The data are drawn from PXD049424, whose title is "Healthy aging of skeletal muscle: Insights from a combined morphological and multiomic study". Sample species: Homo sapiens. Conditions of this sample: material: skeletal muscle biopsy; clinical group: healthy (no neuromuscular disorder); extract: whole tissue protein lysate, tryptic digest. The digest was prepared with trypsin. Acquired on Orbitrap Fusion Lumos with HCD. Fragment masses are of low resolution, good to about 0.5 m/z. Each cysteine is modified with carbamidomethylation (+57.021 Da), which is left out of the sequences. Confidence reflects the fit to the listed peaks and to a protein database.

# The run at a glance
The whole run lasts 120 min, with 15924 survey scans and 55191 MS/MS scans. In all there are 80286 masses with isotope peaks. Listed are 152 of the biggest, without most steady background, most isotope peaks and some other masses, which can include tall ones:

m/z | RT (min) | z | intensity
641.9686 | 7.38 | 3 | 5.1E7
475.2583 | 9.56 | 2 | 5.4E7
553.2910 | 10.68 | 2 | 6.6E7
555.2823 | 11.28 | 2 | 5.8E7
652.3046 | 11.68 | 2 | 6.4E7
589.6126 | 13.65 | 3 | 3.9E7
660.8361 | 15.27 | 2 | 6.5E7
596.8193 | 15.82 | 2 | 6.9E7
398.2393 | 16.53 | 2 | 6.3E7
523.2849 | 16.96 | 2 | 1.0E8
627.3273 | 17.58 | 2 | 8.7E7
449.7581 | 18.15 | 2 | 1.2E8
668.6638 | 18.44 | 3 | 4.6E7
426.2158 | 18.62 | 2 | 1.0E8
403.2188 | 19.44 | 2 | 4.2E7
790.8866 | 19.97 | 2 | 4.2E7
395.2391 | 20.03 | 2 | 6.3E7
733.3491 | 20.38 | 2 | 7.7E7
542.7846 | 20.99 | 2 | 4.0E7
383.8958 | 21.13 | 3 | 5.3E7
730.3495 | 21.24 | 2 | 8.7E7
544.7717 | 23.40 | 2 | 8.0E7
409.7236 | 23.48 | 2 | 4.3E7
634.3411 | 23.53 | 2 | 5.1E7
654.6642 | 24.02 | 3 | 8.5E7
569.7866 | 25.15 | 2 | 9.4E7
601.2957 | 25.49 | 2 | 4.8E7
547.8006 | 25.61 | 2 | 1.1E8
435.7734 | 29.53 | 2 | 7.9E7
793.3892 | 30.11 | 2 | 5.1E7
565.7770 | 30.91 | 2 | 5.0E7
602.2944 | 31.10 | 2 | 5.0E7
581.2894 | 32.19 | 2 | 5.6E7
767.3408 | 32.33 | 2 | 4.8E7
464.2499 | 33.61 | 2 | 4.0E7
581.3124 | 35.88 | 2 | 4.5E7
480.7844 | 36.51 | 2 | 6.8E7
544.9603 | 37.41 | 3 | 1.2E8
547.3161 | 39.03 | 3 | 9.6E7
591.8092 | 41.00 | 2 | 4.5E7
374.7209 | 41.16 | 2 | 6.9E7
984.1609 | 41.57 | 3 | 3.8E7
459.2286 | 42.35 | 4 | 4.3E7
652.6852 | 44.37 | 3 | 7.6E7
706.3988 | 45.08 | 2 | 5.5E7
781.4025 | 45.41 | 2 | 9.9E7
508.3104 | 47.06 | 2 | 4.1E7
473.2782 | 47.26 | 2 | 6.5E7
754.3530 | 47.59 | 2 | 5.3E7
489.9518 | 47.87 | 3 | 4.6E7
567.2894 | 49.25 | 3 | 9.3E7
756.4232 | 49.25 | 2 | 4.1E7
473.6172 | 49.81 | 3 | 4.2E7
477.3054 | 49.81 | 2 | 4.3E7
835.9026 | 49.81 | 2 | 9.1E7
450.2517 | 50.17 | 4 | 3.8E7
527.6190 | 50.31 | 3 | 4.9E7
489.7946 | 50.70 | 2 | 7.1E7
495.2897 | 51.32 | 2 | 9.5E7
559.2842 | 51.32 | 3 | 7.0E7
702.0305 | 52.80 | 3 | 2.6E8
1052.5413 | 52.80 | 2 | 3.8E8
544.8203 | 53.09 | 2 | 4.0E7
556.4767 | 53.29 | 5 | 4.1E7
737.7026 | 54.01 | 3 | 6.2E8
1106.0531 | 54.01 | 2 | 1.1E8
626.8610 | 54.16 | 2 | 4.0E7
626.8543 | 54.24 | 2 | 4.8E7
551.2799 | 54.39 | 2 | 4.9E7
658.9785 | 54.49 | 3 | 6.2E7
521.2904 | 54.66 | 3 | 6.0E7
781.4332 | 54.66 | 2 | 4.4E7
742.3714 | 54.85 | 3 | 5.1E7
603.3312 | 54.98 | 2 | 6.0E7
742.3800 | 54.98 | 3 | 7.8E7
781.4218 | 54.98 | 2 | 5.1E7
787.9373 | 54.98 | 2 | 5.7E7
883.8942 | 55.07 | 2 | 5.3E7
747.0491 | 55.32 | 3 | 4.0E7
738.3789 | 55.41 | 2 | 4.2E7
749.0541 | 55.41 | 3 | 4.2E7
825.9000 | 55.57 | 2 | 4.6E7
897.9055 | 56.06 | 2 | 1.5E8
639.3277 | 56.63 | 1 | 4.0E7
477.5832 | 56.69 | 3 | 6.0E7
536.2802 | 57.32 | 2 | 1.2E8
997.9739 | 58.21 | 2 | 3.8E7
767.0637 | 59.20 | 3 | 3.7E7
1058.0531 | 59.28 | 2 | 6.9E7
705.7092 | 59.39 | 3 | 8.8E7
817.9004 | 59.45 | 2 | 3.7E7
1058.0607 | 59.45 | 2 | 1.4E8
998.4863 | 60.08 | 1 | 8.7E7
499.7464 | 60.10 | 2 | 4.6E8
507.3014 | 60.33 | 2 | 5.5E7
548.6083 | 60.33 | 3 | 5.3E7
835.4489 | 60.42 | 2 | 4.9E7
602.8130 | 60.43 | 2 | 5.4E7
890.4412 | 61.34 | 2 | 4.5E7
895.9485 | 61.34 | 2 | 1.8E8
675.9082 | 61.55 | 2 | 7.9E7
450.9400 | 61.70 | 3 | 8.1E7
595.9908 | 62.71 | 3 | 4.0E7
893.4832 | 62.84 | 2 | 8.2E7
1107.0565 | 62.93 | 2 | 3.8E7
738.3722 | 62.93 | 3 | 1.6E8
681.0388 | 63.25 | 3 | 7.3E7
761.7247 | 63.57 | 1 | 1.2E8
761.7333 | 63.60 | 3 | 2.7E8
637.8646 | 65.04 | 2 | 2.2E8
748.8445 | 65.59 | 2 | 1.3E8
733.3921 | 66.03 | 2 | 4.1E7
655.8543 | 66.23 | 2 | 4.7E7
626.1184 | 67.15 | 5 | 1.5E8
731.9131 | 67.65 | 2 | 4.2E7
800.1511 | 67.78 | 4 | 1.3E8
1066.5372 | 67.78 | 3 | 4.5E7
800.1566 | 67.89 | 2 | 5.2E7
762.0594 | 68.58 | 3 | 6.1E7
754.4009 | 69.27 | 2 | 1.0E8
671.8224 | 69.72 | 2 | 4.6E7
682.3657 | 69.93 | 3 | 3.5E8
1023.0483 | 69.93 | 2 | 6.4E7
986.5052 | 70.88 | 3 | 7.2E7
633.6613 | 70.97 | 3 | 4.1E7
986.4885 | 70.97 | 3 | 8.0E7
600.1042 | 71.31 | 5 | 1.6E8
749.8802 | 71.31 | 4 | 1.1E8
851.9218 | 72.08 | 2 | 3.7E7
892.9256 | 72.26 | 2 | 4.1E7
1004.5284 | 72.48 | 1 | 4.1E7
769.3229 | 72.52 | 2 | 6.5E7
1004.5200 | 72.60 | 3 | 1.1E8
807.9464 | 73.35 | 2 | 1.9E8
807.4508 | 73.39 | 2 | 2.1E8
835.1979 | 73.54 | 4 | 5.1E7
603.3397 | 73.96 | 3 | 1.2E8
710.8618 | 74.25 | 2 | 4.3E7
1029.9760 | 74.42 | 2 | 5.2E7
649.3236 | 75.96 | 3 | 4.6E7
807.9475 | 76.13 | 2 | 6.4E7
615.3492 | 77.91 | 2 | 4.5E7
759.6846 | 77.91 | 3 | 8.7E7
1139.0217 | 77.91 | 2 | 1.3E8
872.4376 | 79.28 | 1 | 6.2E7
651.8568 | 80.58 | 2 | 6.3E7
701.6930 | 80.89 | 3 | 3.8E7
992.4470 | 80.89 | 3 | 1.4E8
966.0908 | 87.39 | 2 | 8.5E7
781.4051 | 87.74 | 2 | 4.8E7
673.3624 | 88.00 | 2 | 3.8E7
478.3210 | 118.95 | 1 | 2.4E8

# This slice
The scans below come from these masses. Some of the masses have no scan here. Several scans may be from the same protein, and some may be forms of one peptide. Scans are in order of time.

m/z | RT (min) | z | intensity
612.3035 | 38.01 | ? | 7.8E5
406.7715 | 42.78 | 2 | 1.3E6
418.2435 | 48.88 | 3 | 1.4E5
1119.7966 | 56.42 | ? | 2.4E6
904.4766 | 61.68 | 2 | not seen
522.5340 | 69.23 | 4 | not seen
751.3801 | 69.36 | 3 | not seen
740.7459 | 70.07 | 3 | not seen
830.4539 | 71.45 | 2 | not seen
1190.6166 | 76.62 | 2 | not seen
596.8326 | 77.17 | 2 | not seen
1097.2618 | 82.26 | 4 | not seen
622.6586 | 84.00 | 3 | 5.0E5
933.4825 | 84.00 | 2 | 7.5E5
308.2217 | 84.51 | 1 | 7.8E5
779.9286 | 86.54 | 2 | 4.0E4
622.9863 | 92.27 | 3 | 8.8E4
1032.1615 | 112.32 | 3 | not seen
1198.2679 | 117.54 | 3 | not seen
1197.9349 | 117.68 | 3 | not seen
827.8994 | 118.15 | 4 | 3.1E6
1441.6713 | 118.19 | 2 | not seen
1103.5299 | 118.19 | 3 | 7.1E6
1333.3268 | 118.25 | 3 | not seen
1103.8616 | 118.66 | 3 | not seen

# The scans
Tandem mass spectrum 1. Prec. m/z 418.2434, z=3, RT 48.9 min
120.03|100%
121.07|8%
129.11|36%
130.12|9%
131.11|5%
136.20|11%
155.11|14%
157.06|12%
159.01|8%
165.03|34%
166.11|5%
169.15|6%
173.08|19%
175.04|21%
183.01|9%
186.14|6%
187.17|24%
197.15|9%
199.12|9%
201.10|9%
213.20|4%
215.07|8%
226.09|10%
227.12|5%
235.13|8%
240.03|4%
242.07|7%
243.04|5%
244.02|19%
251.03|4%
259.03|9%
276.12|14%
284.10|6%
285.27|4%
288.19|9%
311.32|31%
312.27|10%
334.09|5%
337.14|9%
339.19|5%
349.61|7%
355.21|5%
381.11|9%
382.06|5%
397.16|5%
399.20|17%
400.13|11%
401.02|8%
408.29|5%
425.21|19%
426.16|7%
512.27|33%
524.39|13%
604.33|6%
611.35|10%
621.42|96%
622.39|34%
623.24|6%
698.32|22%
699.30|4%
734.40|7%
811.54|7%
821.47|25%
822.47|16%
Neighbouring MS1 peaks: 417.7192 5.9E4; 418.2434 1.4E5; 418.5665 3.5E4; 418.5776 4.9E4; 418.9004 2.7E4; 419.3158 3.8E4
Rank 1: FQGVSLPVHLR
Confidence: 99%
Other candidates: none
From: Large ribosomal subunit protein mL39 (MRPL39, Q9NYK5)
Explained peaks: 120.03 [imm(F)], 157.06 [y1-H2O], 175.04 [y1], 213.20 [y3++], 259.03 [b2-NH3], 276.12 [b2], 288.19 [y2], 311.32 [y5++], 408.29 [y3-NH3], 425.21 [y3], 426.16 [y3 isotope], 524.39 [y4], 621.42 [y5], 622.39 [y5 isotope], 734.40 [y6], 821.47 [y7], 822.47 [y7 isotope]

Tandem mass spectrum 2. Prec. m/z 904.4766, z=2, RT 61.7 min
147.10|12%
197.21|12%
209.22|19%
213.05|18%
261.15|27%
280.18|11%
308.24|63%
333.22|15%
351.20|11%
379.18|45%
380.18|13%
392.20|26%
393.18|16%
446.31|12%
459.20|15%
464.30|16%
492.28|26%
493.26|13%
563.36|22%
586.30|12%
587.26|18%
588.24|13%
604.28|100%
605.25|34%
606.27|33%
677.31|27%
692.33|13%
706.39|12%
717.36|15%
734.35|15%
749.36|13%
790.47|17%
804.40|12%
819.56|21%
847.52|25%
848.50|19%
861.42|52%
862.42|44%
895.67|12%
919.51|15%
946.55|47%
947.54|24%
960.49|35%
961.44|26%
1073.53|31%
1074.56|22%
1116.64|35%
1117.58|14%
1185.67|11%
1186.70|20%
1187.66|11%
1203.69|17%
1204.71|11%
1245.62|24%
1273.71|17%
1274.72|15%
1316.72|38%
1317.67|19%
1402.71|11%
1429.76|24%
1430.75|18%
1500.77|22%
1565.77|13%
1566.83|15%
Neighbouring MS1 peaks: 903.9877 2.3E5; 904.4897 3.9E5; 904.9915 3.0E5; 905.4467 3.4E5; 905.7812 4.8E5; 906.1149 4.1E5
Rank 1: no peptide assigned

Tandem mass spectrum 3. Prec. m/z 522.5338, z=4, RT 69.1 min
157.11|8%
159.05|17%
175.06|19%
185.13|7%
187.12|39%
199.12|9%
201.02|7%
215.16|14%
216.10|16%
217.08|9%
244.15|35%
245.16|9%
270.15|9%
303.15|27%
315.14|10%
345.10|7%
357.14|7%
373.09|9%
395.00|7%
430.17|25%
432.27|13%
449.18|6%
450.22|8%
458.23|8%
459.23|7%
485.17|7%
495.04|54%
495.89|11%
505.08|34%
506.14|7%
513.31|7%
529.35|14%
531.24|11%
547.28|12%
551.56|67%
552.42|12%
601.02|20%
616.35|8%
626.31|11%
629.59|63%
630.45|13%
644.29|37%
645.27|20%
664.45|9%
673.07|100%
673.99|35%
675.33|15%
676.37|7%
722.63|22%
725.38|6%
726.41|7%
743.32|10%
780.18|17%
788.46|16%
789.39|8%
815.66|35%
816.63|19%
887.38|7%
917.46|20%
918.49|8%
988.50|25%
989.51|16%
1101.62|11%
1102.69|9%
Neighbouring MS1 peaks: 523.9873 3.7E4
Rank 1: LTGWADVSGVLAELKDEKR
Confidence: 99%
Other candidates: none
From: Solute carrier family 2, facilitated glucose transporter member 4 (SLC2A4, P14672)
Explained peaks: 157.11 [y1-H2O], 159.05 [imm(W)], 175.06 [y1], 187.12 [a2], 215.16 [b2], 244.15 [a3], 303.15 [y2], 430.17 [a4], 432.27 [y3], 449.18 [y12+++], 458.23 [b4], 495.04 [y8++], 547.28 [y4], 551.56 [y9++], 601.02 [y10++], 616.35 [a6], 626.31 [b6-H2O], 629.59 [y11++], 644.29 [b6], 645.27 [b6 isotope], 673.07 [y12++], 675.33 [y5], 676.37 [y5 isotope], 722.63 [y13++], 725.38 [b7-H2O], 743.32 [b7], 780.18 [y14++], 788.46 [y6], 789.39 [y6 isotope], 815.66 [y15++], 887.38 [b9], 917.46 [y7], 918.49 [y7 isotope], 988.50 [y8], 989.51 [y8 isotope], 1101.62 [y9], 1102.69 [y9 isotope]

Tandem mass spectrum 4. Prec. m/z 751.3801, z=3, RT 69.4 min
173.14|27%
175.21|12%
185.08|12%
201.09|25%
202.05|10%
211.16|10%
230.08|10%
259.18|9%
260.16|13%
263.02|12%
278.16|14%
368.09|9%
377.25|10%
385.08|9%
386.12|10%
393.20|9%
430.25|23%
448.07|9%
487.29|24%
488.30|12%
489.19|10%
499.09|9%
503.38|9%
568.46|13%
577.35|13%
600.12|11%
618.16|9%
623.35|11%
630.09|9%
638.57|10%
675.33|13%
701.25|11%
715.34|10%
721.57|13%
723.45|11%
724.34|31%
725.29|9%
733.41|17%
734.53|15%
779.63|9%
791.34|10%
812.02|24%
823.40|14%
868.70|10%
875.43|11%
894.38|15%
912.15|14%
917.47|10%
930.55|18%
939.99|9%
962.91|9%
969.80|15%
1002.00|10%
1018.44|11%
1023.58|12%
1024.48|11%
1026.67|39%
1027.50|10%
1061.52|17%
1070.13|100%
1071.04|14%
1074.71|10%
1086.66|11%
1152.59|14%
Rank 1: ISNDSLNVEKEEAVFEAVMK
Confidence: 90%
Other candidates: none
From: Kelch-like protein 41 (KLHL41, O60662)
Explained peaks: 173.14 [a2], 201.09 [b2], 260.16 [y2-H2O], 278.16 [y2], 377.25 [y3], 430.25 [b4 or y4-H2O], 577.35 [y5], 715.34 [b13++], 724.34 [y6], 725.29 [y6 isotope], 812.02 [y14++], 823.40 [y7], 868.70 [y15++], 894.38 [y8], 912.15 [y16++], 969.80 [y17++], 1023.58 [y9], 1026.67 [y18++], 1070.13 [y19++], 1152.59 [y10]

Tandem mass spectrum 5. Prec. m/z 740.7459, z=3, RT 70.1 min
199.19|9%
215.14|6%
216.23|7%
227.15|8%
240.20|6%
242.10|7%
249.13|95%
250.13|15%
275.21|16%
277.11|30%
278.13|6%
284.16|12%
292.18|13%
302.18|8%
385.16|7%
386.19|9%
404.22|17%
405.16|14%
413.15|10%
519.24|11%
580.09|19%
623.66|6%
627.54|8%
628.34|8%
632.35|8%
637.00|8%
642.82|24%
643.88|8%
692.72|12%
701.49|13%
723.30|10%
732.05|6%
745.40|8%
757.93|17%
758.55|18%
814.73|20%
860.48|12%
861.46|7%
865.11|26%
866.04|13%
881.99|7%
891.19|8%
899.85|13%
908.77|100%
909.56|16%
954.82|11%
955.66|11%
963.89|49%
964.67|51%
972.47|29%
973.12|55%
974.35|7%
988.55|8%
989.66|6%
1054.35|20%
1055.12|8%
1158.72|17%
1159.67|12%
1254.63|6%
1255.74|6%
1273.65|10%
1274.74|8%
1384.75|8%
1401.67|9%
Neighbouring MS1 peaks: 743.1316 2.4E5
Rank 1: LYQSTLLQDGLKDLLDEKK
Confidence: 99%
Other candidates: none
From: Kelch-like protein 41 (KLHL41, O60662)
Explained peaks: 249.13 [a2], 275.21 [y2], 277.11 [b2], 386.19 [y3-H2O], 404.22 [y3], 519.24 [y4], 580.09 [y10++], 632.35 [y5], 701.49 [y12++], 745.40 [y6], 757.93 [y13++], 814.73 [y14++], 860.48 [y7], 861.46 [y7 isotope], 865.11 [y15++], 908.77 [y16++ or b16++], 964.67 [b17-H2O++], 972.47 [y17++], 988.55 [y8], 989.66 [y8 isotope], 1054.35 [y18++], 1158.72 [y10], 1159.67 [y10 isotope], 1255.74 [y11-H2O], 1273.65 [y11], 1274.74 [y11 isotope], 1384.75 [y12-NH3], 1401.67 [y12]

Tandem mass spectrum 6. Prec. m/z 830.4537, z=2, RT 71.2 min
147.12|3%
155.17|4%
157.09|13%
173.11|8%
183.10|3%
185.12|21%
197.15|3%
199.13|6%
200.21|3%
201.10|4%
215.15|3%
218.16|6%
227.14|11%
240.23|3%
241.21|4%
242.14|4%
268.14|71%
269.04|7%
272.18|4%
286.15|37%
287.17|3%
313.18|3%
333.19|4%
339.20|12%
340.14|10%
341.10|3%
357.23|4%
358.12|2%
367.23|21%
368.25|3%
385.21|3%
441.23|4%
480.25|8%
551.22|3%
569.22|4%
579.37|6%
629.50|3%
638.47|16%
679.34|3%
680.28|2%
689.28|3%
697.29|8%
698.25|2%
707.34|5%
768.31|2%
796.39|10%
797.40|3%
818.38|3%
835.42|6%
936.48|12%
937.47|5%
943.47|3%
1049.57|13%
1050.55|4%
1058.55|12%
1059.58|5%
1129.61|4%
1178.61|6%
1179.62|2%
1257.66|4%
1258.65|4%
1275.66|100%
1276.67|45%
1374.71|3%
Rank 1: ALTVPELTQQVFDAK
Confidence: 99%
Other candidates: none
From: Tubulin beta chain (TUBB, P07437)
Explained peaks: 147.12 [y1], 157.09 [a2], 185.12 [b2], 201.10 [y2-NH3], 218.16 [y2], 268.14 [b3-H2O], 286.15 [b3], 333.19 [y3], 357.23 [a4], 367.23 [b4-H2O], 385.21 [b4], 480.25 [y4], 579.37 [y5], 638.47 [y11++], 689.28 [y6-H2O], 707.34 [y6], 818.38 [y7-NH3], 835.42 [y7], 936.48 [y8], 937.47 [y8 isotope], 1049.57 [y9], 1050.55 [y9 isotope], 1178.61 [y10], 1179.62 [y10 isotope], 1257.66 [y11-H2O], 1275.66 [y11], 1276.67 [y11 isotope], 1374.71 [y12]

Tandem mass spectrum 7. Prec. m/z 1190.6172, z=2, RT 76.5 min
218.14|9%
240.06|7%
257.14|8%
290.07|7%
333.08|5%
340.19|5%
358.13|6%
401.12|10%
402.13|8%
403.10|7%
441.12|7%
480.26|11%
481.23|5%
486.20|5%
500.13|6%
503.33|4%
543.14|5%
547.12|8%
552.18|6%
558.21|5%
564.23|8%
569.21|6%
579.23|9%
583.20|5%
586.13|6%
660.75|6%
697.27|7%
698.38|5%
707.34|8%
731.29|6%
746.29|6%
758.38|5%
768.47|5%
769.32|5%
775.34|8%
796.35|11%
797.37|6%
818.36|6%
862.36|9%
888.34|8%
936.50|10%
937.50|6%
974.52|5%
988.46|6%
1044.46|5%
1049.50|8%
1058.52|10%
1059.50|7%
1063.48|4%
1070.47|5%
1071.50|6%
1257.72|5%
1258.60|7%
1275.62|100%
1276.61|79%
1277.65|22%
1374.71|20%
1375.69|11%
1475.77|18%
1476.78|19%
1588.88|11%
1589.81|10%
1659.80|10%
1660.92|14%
Against scan 6, this peptide measures about 720.33 Da heavier. Shared peaks include scan 6's y3, y4, y5, y6, y8, y9, y11 and y12.
Rank 1: GSQQYR(+0.98)ALTVPELTQQVFDAK
Confidence: 99%
Other candidates: none
From: Tubulin beta chain (TUBB, P07437)
Explained peaks: 218.14 [y2], 333.08 [y3], 401.12 [b4], 480.26 [y4], 481.23 [y4 isotope], 547.12 [b5-NH3], 564.23 [b5], 579.23 [y5], 707.34 [y6], 775.34 [b7-NH3], 818.36 [y7-NH3], 888.34 [b8-NH3], 936.50 [y8], 937.50 [y8 isotope], 988.46 [b9-H2O], 1049.50 [y9], 1257.72 [y11-H2O], 1258.60 [y11-NH3], 1275.62 [y11], 1276.61 [y11 isotope], 1374.71 [y12], 1375.69 [y12 isotope], 1475.77 [y13], 1476.78 [y13 isotope], 1588.88 [y14], 1589.81 [y14 isotope], 1659.80 [y15]

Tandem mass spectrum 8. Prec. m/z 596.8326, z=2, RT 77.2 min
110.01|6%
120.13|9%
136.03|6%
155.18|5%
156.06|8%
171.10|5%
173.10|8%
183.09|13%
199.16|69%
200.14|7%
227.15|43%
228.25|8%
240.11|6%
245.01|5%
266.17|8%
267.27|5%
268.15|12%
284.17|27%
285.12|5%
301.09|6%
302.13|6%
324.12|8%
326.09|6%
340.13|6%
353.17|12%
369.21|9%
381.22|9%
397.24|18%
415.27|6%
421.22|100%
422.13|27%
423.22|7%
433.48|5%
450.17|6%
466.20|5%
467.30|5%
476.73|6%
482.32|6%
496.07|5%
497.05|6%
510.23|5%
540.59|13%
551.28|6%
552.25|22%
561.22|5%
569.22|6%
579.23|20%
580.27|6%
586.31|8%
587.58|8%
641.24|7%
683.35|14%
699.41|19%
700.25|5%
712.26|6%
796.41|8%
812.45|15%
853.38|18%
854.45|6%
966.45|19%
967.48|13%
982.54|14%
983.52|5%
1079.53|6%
Rank 1: LILGLMMPPAH
Confidence: 99%
Other candidates: none
From: Annexin A6 (ANXA6, P08133)
Explained peaks: 110.01 [imm(H)], 156.06 [y1], 199.16 [a2], 227.15 [b2 or y2], 324.12 [y3], 340.13 [b3], 369.21 [a4], 397.24 [b4], 421.22 [y4], 422.13 [y4 isotope], 482.32 [a5], 510.23 [b5], 540.59 [y10++], 552.25 [y5], 683.35 [y6], 796.41 [y7], 853.38 [y8], 854.45 [y8 isotope], 966.45 [y9], 967.48 [y9 isotope], 1079.53 [y10]

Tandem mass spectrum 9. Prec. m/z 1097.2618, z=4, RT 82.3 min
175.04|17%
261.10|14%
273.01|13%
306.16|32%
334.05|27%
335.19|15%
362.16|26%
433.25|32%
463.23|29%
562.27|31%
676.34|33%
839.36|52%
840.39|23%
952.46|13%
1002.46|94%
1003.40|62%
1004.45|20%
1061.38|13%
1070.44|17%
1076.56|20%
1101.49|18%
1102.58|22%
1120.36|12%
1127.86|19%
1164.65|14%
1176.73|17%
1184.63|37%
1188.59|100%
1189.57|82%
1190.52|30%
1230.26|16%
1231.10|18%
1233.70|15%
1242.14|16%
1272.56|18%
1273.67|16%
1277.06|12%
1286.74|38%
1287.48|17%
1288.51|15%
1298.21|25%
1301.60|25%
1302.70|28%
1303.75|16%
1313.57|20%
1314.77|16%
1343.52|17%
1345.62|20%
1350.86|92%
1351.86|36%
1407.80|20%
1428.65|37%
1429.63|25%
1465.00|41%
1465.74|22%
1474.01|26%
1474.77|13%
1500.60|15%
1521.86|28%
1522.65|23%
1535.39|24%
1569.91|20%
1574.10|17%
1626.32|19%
Rank 1: FWEVISDEHGIDPTGTYHGDSDLQLDR(+0.98)ISVYYNEATGGK
Confidence: 95%
Other candidates: none
From: Tubulin beta chain (TUBB, P07437)
Explained peaks: 261.10 [y3], 306.16 [a2], 334.05 [b2], 362.16 [y4], 433.25 [y5], 463.23 [b3], 562.27 [y6 or b4], 676.34 [y7], 839.36 [y8], 840.39 [y8 isotope], 1002.46 [y9], 1003.40 [y9 isotope], 1101.49 [y10], 1127.86 [y31+++], 1188.59 [y11], 1189.57 [y11 isotope], 1230.26 [b22++], 1286.74 [b23++], 1301.60 [y12], 1313.57 [b11], 1314.77 [b11 isotope], 1350.86 [b24++], 1428.65 [b12], 1429.63 [b12 isotope], 1465.00 [b26++]

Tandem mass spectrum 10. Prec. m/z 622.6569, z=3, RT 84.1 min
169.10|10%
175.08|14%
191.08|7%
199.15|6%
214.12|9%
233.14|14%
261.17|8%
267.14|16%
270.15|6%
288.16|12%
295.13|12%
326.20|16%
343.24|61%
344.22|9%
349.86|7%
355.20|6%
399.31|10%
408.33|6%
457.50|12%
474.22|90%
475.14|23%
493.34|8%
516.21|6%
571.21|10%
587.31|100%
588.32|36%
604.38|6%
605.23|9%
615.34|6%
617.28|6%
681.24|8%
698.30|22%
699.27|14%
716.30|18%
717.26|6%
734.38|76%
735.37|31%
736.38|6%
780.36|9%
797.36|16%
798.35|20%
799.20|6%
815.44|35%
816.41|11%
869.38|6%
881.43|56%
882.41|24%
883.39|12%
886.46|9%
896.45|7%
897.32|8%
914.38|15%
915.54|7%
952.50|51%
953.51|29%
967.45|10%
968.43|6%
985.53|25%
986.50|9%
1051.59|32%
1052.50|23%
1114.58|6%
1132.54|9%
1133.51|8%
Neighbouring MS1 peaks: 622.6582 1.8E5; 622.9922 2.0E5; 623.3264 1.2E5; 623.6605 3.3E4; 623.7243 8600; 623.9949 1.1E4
Rank 1: VNGSEQTVVAFFIMPAR
Confidence: 99%
Other candidates: none
From: Glycogen [starch] synthase, muscle (GYS1, P13807)
Explained peaks: 175.08 [y1], 214.12 [b2], 326.20 [y3-NH3], 343.24 [y3], 399.31 [b8-H2O++], 408.33 [b8++], 474.22 [y4], 475.14 [y4 isotope], 493.34 [b10++], 587.31 [y5], 588.32 [y5 isotope], 615.34 [b6], 698.30 [b7-H2O], 716.30 [b7], 717.26 [b7 isotope], 734.38 [y6], 735.37 [y6 isotope], 797.36 [b8-H2O], 798.35 [y14++ or b8-NH3], 815.44 [b8], 816.41 [b8 isotope], 881.43 [y7], 882.41 [y7 isotope], 896.45 [b9-H2O], 914.38 [b9], 915.54 [b9 isotope], 952.50 [y8], 953.51 [y8 isotope], 967.45 [b10-H2O], 985.53 [b10], 986.50 [b10 isotope], 1051.59 [y9], 1052.50 [y9 isotope], 1114.58 [b11-H2O], 1132.54 [b11], 1133.51 [b11 isotope]

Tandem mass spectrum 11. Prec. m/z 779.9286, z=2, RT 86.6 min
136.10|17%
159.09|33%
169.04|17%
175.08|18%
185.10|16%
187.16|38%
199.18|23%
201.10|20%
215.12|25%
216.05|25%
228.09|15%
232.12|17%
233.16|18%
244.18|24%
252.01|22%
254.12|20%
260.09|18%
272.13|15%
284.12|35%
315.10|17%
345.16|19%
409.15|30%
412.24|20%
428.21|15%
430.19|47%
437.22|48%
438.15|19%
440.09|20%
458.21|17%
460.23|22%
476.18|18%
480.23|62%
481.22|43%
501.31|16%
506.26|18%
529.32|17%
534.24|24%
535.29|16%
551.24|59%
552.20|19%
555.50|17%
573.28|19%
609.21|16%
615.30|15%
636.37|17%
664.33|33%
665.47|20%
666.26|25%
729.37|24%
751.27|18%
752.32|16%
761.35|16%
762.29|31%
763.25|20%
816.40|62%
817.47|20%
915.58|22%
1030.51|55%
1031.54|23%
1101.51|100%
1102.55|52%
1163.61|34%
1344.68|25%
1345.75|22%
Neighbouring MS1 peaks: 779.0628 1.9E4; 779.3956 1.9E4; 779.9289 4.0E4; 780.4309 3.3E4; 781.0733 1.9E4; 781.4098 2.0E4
Against scan 3, the neutral mass is about 528.26 Da lighter. Shared peaks include that scan's b2 and b4. Shifted by that mass, divided by the ion's charge: scan 3's y6 to 260.09 (y2 here), y8 to 460.23 (y4 here), y9 to 573.28 (y5 here), y15++ to 551.24 (y11++ here).
Rank 1: LTGWADVSGVLAELK
Confidence: 99%
Other candidates: none
From: Solute carrier family 2, facilitated glucose transporter member 4 (SLC2A4, P14672)
Explained peaks: 159.09 [imm(W)], 187.16 [a2], 215.12 [b2], 244.18 [a3], 254.12 [b3-H2O], 260.09 [y2], 272.13 [b3], 430.19 [a4], 440.09 [b4-H2O], 458.21 [b4], 460.23 [y4], 501.31 [a5], 529.32 [b5], 551.24 [y11++], 573.28 [y5], 729.37 [y7], 816.40 [y8], 817.47 [y8 isotope], 915.58 [y9], 1030.51 [y10], 1031.54 [y10 isotope], 1101.51 [y11], 1102.55 [y11 isotope], 1344.68 [y13], 1345.75 [y13 isotope]

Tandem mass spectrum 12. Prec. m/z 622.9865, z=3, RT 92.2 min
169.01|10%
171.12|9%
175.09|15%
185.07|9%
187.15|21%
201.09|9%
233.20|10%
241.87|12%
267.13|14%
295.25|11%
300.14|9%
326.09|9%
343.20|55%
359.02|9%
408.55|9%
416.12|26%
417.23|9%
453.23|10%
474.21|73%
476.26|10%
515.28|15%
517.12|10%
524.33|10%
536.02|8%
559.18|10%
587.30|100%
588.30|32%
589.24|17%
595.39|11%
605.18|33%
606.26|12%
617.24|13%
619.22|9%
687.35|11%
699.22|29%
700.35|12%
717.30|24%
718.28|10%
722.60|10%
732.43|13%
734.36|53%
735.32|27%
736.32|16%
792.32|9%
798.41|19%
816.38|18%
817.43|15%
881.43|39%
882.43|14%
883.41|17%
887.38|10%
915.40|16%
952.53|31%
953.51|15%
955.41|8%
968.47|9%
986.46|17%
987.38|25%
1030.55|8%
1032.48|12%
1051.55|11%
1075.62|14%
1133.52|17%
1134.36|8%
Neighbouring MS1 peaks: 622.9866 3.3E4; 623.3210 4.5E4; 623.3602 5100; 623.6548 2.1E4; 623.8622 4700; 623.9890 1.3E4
Relative to scan 10, the neutral mass is about 0.99 Da heavier. The peaks in common include that scan's y1, y3, y4, y5, y6, y7, y8 and y9.
Rank 1: VN(+0.98)GSEQTVVAFFIMPAR
Confidence: 90%
Other candidates: none
From: Glycogen [starch] synthase, muscle (GYS1, P13807)
Explained peaks: 175.09 [y1], 187.15 [a2], 343.20 [y3], 474.21 [y4], 587.30 [y5], 588.30 [y5 isotope], 717.30 [b7], 718.28 [b7 isotope], 734.36 [y6], 735.32 [y6 isotope], 798.41 [y14++], 816.38 [b8], 881.43 [y7], 882.43 [y7 isotope], 915.40 [b9], 952.53 [y8], 953.51 [y8 isotope], 968.47 [b10-H2O], 986.46 [b10], 1051.55 [y9], 1133.52 [b11], 1134.36 [b11 isotope]

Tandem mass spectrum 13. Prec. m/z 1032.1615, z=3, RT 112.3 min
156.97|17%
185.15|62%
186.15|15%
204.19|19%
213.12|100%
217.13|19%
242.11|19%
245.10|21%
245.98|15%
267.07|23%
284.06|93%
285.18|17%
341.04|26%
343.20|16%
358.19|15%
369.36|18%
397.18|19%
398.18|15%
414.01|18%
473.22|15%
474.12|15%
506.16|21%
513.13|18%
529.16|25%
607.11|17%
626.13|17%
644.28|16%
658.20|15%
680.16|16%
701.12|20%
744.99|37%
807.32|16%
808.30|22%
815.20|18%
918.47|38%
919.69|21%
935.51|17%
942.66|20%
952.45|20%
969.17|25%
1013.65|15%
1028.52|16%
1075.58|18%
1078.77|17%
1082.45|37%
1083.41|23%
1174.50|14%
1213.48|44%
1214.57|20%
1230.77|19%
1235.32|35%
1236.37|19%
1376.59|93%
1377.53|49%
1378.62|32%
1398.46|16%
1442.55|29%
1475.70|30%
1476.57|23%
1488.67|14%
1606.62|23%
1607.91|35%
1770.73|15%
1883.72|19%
Rank 1: IVAINDPFIDLNYMVYMFQYDSTHGK
Confidence: 99%
Other candidates: none
From: Glyceraldehyde-3-phosphate dehydrogenase (GAPDH, P04406)
Explained peaks: 185.15 [a2], 204.19 [y2], 213.12 [b2], 284.06 [b3], 341.04 [y3], 397.18 [b4], 529.16 [y5], 644.28 [y6], 744.99 [b13++], 807.32 [y7], 935.51 [y8], 942.66 [y15++], 1082.45 [y9], 1083.41 [y9 isotope], 1213.48 [y10], 1214.57 [y10 isotope], 1235.32 [y20++], 1376.59 [y11], 1377.53 [y11 isotope], 1475.70 [y12], 1476.57 [y12 isotope], 1488.67 [b13], 1606.62 [y13], 1883.72 [y15]

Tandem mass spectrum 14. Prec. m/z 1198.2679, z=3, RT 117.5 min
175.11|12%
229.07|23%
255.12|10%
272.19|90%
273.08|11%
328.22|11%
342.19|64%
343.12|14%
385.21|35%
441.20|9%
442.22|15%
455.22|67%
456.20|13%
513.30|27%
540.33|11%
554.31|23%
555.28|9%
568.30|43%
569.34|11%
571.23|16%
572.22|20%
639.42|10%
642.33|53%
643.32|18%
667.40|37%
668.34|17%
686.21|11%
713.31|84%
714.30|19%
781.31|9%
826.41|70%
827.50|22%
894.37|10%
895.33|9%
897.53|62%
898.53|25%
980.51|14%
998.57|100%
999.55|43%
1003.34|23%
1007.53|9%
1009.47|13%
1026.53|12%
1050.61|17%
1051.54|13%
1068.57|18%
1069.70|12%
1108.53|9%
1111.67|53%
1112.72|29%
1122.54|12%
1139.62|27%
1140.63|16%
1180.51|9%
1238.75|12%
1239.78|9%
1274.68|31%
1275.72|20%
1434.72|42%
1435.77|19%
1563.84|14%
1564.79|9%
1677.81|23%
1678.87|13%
Rank 1: DLILLVNDTAAVAYDPTENECYLTALAEQIPR at M+1
Confidence: 85%
Other candidates: none
From: Kelch-like protein 41 (KLHL41, O60662)
Explained peaks: 175.11 [y1], 229.07 [b2], 255.12 [y2-NH3], 272.19 [y2], 342.19 [b3], 385.21 [y3], 455.22 [b4], 456.20 [b4 isotope], 513.30 [y4], 540.33 [a5], 568.30 [b5], 569.34 [b5 isotope], 639.42 [a6], 642.33 [y5], 643.32 [y5 isotope], 667.40 [b6], 668.34 [b6 isotope], 713.31 [y6], 714.30 [y6 isotope], 781.31 [b7], 826.41 [y7], 827.50 [y7 isotope], 897.53 [y8], 898.53 [y8 isotope], 980.51 [b9-NH3 or y9-H2O], 998.57 [y9], 999.55 [y9 isotope], 1003.34 [y17++], 1050.61 [b10-H2O], 1068.57 [b10], 1069.70 [b10 isotope], 1111.67 [y10], 1112.72 [y10 isotope], 1122.54 [b11-NH3], 1139.62 [b11], 1140.63 [b11 isotope], 1238.75 [b12], 1239.78 [b12 isotope], 1274.68 [y11], 1275.72 [y11 isotope], 1434.72 [y12], 1435.77 [y12 isotope], 1563.84 [y13], 1564.79 [y13 isotope], 1677.81 [y14], 1678.87 [y14 isotope]

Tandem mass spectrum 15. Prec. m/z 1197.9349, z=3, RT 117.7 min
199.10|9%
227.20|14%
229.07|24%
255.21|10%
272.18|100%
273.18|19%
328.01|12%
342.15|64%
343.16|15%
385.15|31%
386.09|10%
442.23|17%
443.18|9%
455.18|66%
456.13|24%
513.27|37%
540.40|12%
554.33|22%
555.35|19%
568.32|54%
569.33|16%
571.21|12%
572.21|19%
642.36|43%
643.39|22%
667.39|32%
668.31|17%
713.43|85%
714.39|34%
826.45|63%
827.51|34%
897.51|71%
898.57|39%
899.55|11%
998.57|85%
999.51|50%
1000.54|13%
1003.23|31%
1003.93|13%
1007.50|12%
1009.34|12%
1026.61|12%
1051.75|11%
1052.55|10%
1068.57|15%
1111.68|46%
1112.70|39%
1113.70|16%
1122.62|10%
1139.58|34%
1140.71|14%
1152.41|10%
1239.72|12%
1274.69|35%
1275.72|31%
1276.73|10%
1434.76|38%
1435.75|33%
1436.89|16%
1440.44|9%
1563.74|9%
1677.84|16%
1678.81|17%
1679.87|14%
Rank 1: DLILLVNDTAAVAYDPTENECYLTALAEQIPR
Confidence: 99%
Other candidates: none
From: Kelch-like protein 41 (KLHL41, O60662)
Explained peaks: 229.07 [b2], 255.21 [y2-NH3], 272.18 [y2], 342.15 [b3], 385.15 [y3], 386.09 [y3 isotope], 455.18 [b4], 456.13 [b4 isotope], 513.27 [y4], 540.40 [a5], 568.32 [b5], 569.33 [b5 isotope], 642.36 [y5], 643.39 [y5 isotope], 667.39 [b6], 668.31 [b6 isotope], 713.43 [y6], 714.39 [y6 isotope], 826.45 [y7], 827.51 [y7 isotope], 897.51 [y8], 898.57 [y8 isotope], 998.57 [y9], 999.51 [y9 isotope], 1003.23 [y17++], 1068.57 [b10], 1111.68 [y10], 1112.70 [y10 isotope], 1122.62 [b11-NH3], 1139.58 [b11], 1140.71 [b11 isotope], 1274.69 [y11], 1275.72 [y11 isotope], 1434.76 [y12], 1435.75 [y12 isotope], 1440.44 [b26++], 1563.74 [y13], 1677.84 [y14], 1678.81 [y14 isotope]

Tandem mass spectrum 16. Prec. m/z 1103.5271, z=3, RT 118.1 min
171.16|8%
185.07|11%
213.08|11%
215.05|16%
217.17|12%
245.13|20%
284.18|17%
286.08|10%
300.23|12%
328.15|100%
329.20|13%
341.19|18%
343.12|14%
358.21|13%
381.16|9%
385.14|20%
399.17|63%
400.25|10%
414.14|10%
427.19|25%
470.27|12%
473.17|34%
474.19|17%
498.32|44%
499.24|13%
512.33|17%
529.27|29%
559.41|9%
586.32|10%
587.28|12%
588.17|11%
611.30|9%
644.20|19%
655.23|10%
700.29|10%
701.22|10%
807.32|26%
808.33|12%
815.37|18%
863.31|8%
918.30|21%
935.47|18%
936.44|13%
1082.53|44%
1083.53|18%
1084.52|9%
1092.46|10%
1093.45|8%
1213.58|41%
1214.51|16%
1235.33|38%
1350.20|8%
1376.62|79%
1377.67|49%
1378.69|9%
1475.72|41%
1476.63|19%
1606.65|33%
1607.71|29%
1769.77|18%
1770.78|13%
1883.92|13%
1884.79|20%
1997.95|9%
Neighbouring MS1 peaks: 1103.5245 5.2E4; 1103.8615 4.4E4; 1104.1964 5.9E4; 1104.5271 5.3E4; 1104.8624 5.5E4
Relative to scan 13, the neutral mass is about 214.10 Da heavier. Shared peaks include that scan's y8, y9, y10, y11, y12, y13, y15 and y20++. Moved by the same mass: scan 13's b2 to 427.19 (b4 here), b3 to 498.32 (b5 here), b4 to 611.30 (b6 here).
Rank 1: VDIVAINDPFIDLNYMVYMFQYDSTHGK
Confidence: 99%
Other candidates: none
From: Glyceraldehyde-3-phosphate dehydrogenase (GAPDH, P04406)
Explained peaks: 171.16 [y3++], 215.05 [b2], 300.23 [a3], 328.15 [b3], 341.19 [y3], 427.19 [b4], 470.27 [a5], 498.32 [b5], 499.24 [b5 isotope], 512.33 [y5-NH3], 529.27 [y5], 611.30 [b6], 644.20 [y6], 807.32 [y7], 808.33 [y7 isotope], 918.30 [y8-NH3], 935.47 [y8], 936.44 [y8 isotope], 1082.53 [y9], 1083.53 [y9 isotope], 1213.58 [y10], 1214.51 [y10 isotope], 1235.33 [y20++], 1376.62 [y11], 1377.67 [y11 isotope], 1475.72 [y12], 1476.63 [y12 isotope], 1606.65 [y13], 1607.71 [y13 isotope], 1769.77 [y14], 1770.78 [y14 isotope], 1883.92 [y15]

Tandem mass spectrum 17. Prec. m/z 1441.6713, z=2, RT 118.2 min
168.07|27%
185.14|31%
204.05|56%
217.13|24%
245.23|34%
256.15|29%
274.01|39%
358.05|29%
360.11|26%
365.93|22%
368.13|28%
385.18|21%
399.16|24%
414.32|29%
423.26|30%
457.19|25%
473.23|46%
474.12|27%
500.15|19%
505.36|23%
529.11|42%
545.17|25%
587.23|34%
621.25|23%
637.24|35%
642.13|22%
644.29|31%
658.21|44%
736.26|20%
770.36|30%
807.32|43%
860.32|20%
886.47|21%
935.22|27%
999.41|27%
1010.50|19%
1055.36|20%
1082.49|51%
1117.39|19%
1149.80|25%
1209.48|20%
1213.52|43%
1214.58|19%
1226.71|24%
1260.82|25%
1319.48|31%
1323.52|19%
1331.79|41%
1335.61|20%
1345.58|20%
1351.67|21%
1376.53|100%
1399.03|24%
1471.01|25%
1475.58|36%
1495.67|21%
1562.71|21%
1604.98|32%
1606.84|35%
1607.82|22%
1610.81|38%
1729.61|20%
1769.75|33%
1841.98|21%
Relative to scan 13, the neutral mass is about 212.13 Da lighter. The peaks in common include that scan's y5, y6, y7, y9, y10, y11, y12 and y13. Shifted by that mass: that scan's b4 to 185.14 (b2 here).
Rank 1: AINDPFIDLNYMVYMFQYDSTHGK
Confidence: 90%
Other candidates: none
From: Glyceraldehyde-3-phosphate dehydrogenase (GAPDH, P04406)
Explained peaks: 168.07 [b2-NH3], 185.14 [b2], 204.05 [y2], 414.32 [b4], 529.11 [y5], 644.29 [y6], 658.21 [b6], 807.32 [y7], 886.47 [b8], 999.41 [b9], 1082.49 [y9], 1213.52 [y10], 1214.58 [y10 isotope], 1376.53 [y11], 1475.58 [y12], 1606.84 [y13], 1607.82 [y13 isotope], 1769.75 [y14]

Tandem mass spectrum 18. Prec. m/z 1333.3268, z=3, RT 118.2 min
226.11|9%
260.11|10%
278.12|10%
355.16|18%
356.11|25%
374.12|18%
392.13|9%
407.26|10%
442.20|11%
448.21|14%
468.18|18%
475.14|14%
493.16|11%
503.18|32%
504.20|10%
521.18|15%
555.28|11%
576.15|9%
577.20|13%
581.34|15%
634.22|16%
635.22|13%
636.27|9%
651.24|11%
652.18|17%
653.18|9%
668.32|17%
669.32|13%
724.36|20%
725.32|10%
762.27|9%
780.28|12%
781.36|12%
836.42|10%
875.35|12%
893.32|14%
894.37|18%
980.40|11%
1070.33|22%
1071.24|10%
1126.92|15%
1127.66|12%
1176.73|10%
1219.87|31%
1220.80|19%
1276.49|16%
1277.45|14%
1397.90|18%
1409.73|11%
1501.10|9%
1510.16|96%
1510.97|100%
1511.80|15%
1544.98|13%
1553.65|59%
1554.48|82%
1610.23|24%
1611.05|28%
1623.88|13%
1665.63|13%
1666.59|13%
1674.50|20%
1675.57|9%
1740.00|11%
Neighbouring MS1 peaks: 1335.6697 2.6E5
Against scan 4, the neutral mass is about 1745.84 Da heavier. The peaks in common include that scan's y2, y5, y6, y8 and y19++.
Rank 1: EEDFMQLSPQELISVISNDSLNVEKEEAVFEAVMK
Confidence: 90%
Other candidates: none
From: Kelch-like protein 41 (KLHL41, O60662)
Explained peaks: 260.11 [y2-H2O], 278.12 [y2], 356.11 [b3-H2O], 374.12 [b3], 448.21 [y4], 493.16 [a4], 503.18 [b4-H2O], 504.20 [b4-H2O isotope], 521.18 [b4], 577.20 [y5], 634.22 [b5-H2O], 652.18 [b5], 653.18 [b5 isotope], 724.36 [y6], 725.32 [y6 isotope], 762.27 [b6-H2O], 780.28 [b6], 875.35 [b7-H2O], 893.32 [b7], 894.37 [y8], 980.40 [b8], 1070.33 [y19++], 1126.92 [y20++], 1219.87 [y22++], 1276.49 [y23++], 1409.73 [y12], 1510.16 [y27++], 1553.65 [y28++], 1610.23 [y29++]

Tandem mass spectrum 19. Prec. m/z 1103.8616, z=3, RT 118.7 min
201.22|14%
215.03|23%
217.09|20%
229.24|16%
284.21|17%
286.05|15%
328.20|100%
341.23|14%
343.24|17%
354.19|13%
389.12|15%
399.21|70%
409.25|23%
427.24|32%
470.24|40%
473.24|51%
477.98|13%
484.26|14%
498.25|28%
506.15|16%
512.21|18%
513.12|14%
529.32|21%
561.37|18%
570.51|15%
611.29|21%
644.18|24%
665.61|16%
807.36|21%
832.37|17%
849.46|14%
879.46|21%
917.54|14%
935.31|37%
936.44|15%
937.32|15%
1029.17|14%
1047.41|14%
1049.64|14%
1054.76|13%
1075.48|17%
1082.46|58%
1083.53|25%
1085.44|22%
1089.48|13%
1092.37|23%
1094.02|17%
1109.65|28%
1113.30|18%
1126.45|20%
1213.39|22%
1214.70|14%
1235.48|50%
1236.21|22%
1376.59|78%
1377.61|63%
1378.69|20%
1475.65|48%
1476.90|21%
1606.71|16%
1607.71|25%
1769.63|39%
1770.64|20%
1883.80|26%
Rank 1: VDIVAINDPFIDLNYMVYMFQYDSTHGK at M+1
Confidence: 85%
Other candidates: none
From: Glyceraldehyde-3-phosphate dehydrogenase (GAPDH, P04406)
Explained peaks: 215.03 [b2], 328.20 [b3], 341.23 [y3], 399.21 [a4], 409.25 [b4-H2O], 427.24 [b4], 470.24 [a5], 498.25 [b5], 512.21 [y5-NH3], 529.32 [y5], 611.29 [b6], 644.18 [y6], 807.36 [y7], 917.54 [b16++], 935.31 [y8], 936.44 [y8 isotope], 1047.41 [y17-H2O++], 1082.46 [y9], 1083.53 [y9 isotope], 1113.30 [y18++], 1213.39 [y10], 1235.48 [y20++], 1376.59 [y11], 1377.61 [y11 isotope], 1475.65 [y12], 1606.71 [y13], 1769.63 [y14], 1770.64 [y14 isotope], 1883.80 [y15]

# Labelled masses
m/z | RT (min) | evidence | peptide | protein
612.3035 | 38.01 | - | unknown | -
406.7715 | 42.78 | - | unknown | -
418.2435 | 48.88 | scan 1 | FQGVSLPVHLR | MRPL39
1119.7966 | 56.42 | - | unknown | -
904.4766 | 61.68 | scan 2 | unknown | -
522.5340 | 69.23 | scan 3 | LTGWADVSGVLAELKDEKR | SLC2A4
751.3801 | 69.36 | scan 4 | ISNDSLNVEKEEAVFEAVMK | KLHL41
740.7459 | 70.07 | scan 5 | LYQSTLLQDGLKDLLDEKK | KLHL41
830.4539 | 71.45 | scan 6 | ALTVPELTQQVFDAK | TUBB
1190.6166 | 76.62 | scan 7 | GSQQYR(+0.98)ALTVPELTQQVFDAK | TUBB
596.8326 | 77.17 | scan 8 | LILGLMMPPAH | ANXA6
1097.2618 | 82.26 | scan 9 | FWEVISDEHGIDPTGTYHGDSDLQLDR(+0.98)ISVYYNEATGGK | TUBB
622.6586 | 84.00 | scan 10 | VNGSEQTVVAFFIMPAR | GYS1
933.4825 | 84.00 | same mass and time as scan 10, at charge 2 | VNGSEQTVVAFFIMPAR | GYS1
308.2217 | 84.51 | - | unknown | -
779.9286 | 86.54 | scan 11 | LTGWADVSGVLAELK | SLC2A4
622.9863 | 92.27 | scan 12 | VN(+0.98)GSEQTVVAFFIMPAR | GYS1
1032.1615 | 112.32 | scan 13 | IVAINDPFIDLNYMVYMFQYDSTHGK | GAPDH
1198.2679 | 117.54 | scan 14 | DLILLVNDTAAVAYDPTENECYLTALAEQIPR at M+1 | KLHL41
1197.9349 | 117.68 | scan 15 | DLILLVNDTAAVAYDPTENECYLTALAEQIPR | KLHL41
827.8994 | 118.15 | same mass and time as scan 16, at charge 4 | VDIVAINDPFIDLNYMVYMFQYDSTHGK | GAPDH
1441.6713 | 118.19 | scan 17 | AINDPFIDLNYMVYMFQYDSTHGK | GAPDH
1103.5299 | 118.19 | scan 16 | VDIVAINDPFIDLNYMVYMFQYDSTHGK | GAPDH
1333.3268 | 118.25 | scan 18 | EEDFMQLSPQELISVISNDSLNVEKEEAVFEAVMK | KLHL41
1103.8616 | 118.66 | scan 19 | VDIVAINDPFIDLNYMVYMFQYDSTHGK at M+1 | GAPDH

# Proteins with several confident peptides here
- Scans 3 and 11: 2 peptides of Solute carrier family 2, facilitated glucose transporter member 4 (SLC2A4, P14672). These scans cover residues 247-265 of its 509 residues.
- Scans 4, 5, 14, 15 and 18: 4 peptides of Kelch-like protein 41 (KLHL41, O60662). These scans cover residues 13-31, 168-202 and 304-335 of its 606 residues.
- Scans 6, 7 and 9: 3 peptides of Tubulin beta chain (TUBB, P07437). These scans cover residues 20-58 and 277-297 of its 444 residues.
- Scans 13, 16, 17 and 19: 3 peptides of Glyceraldehyde-3-phosphate dehydrogenase (GAPDH, P04406). These scans cover residues 28-55 of its 335 residues.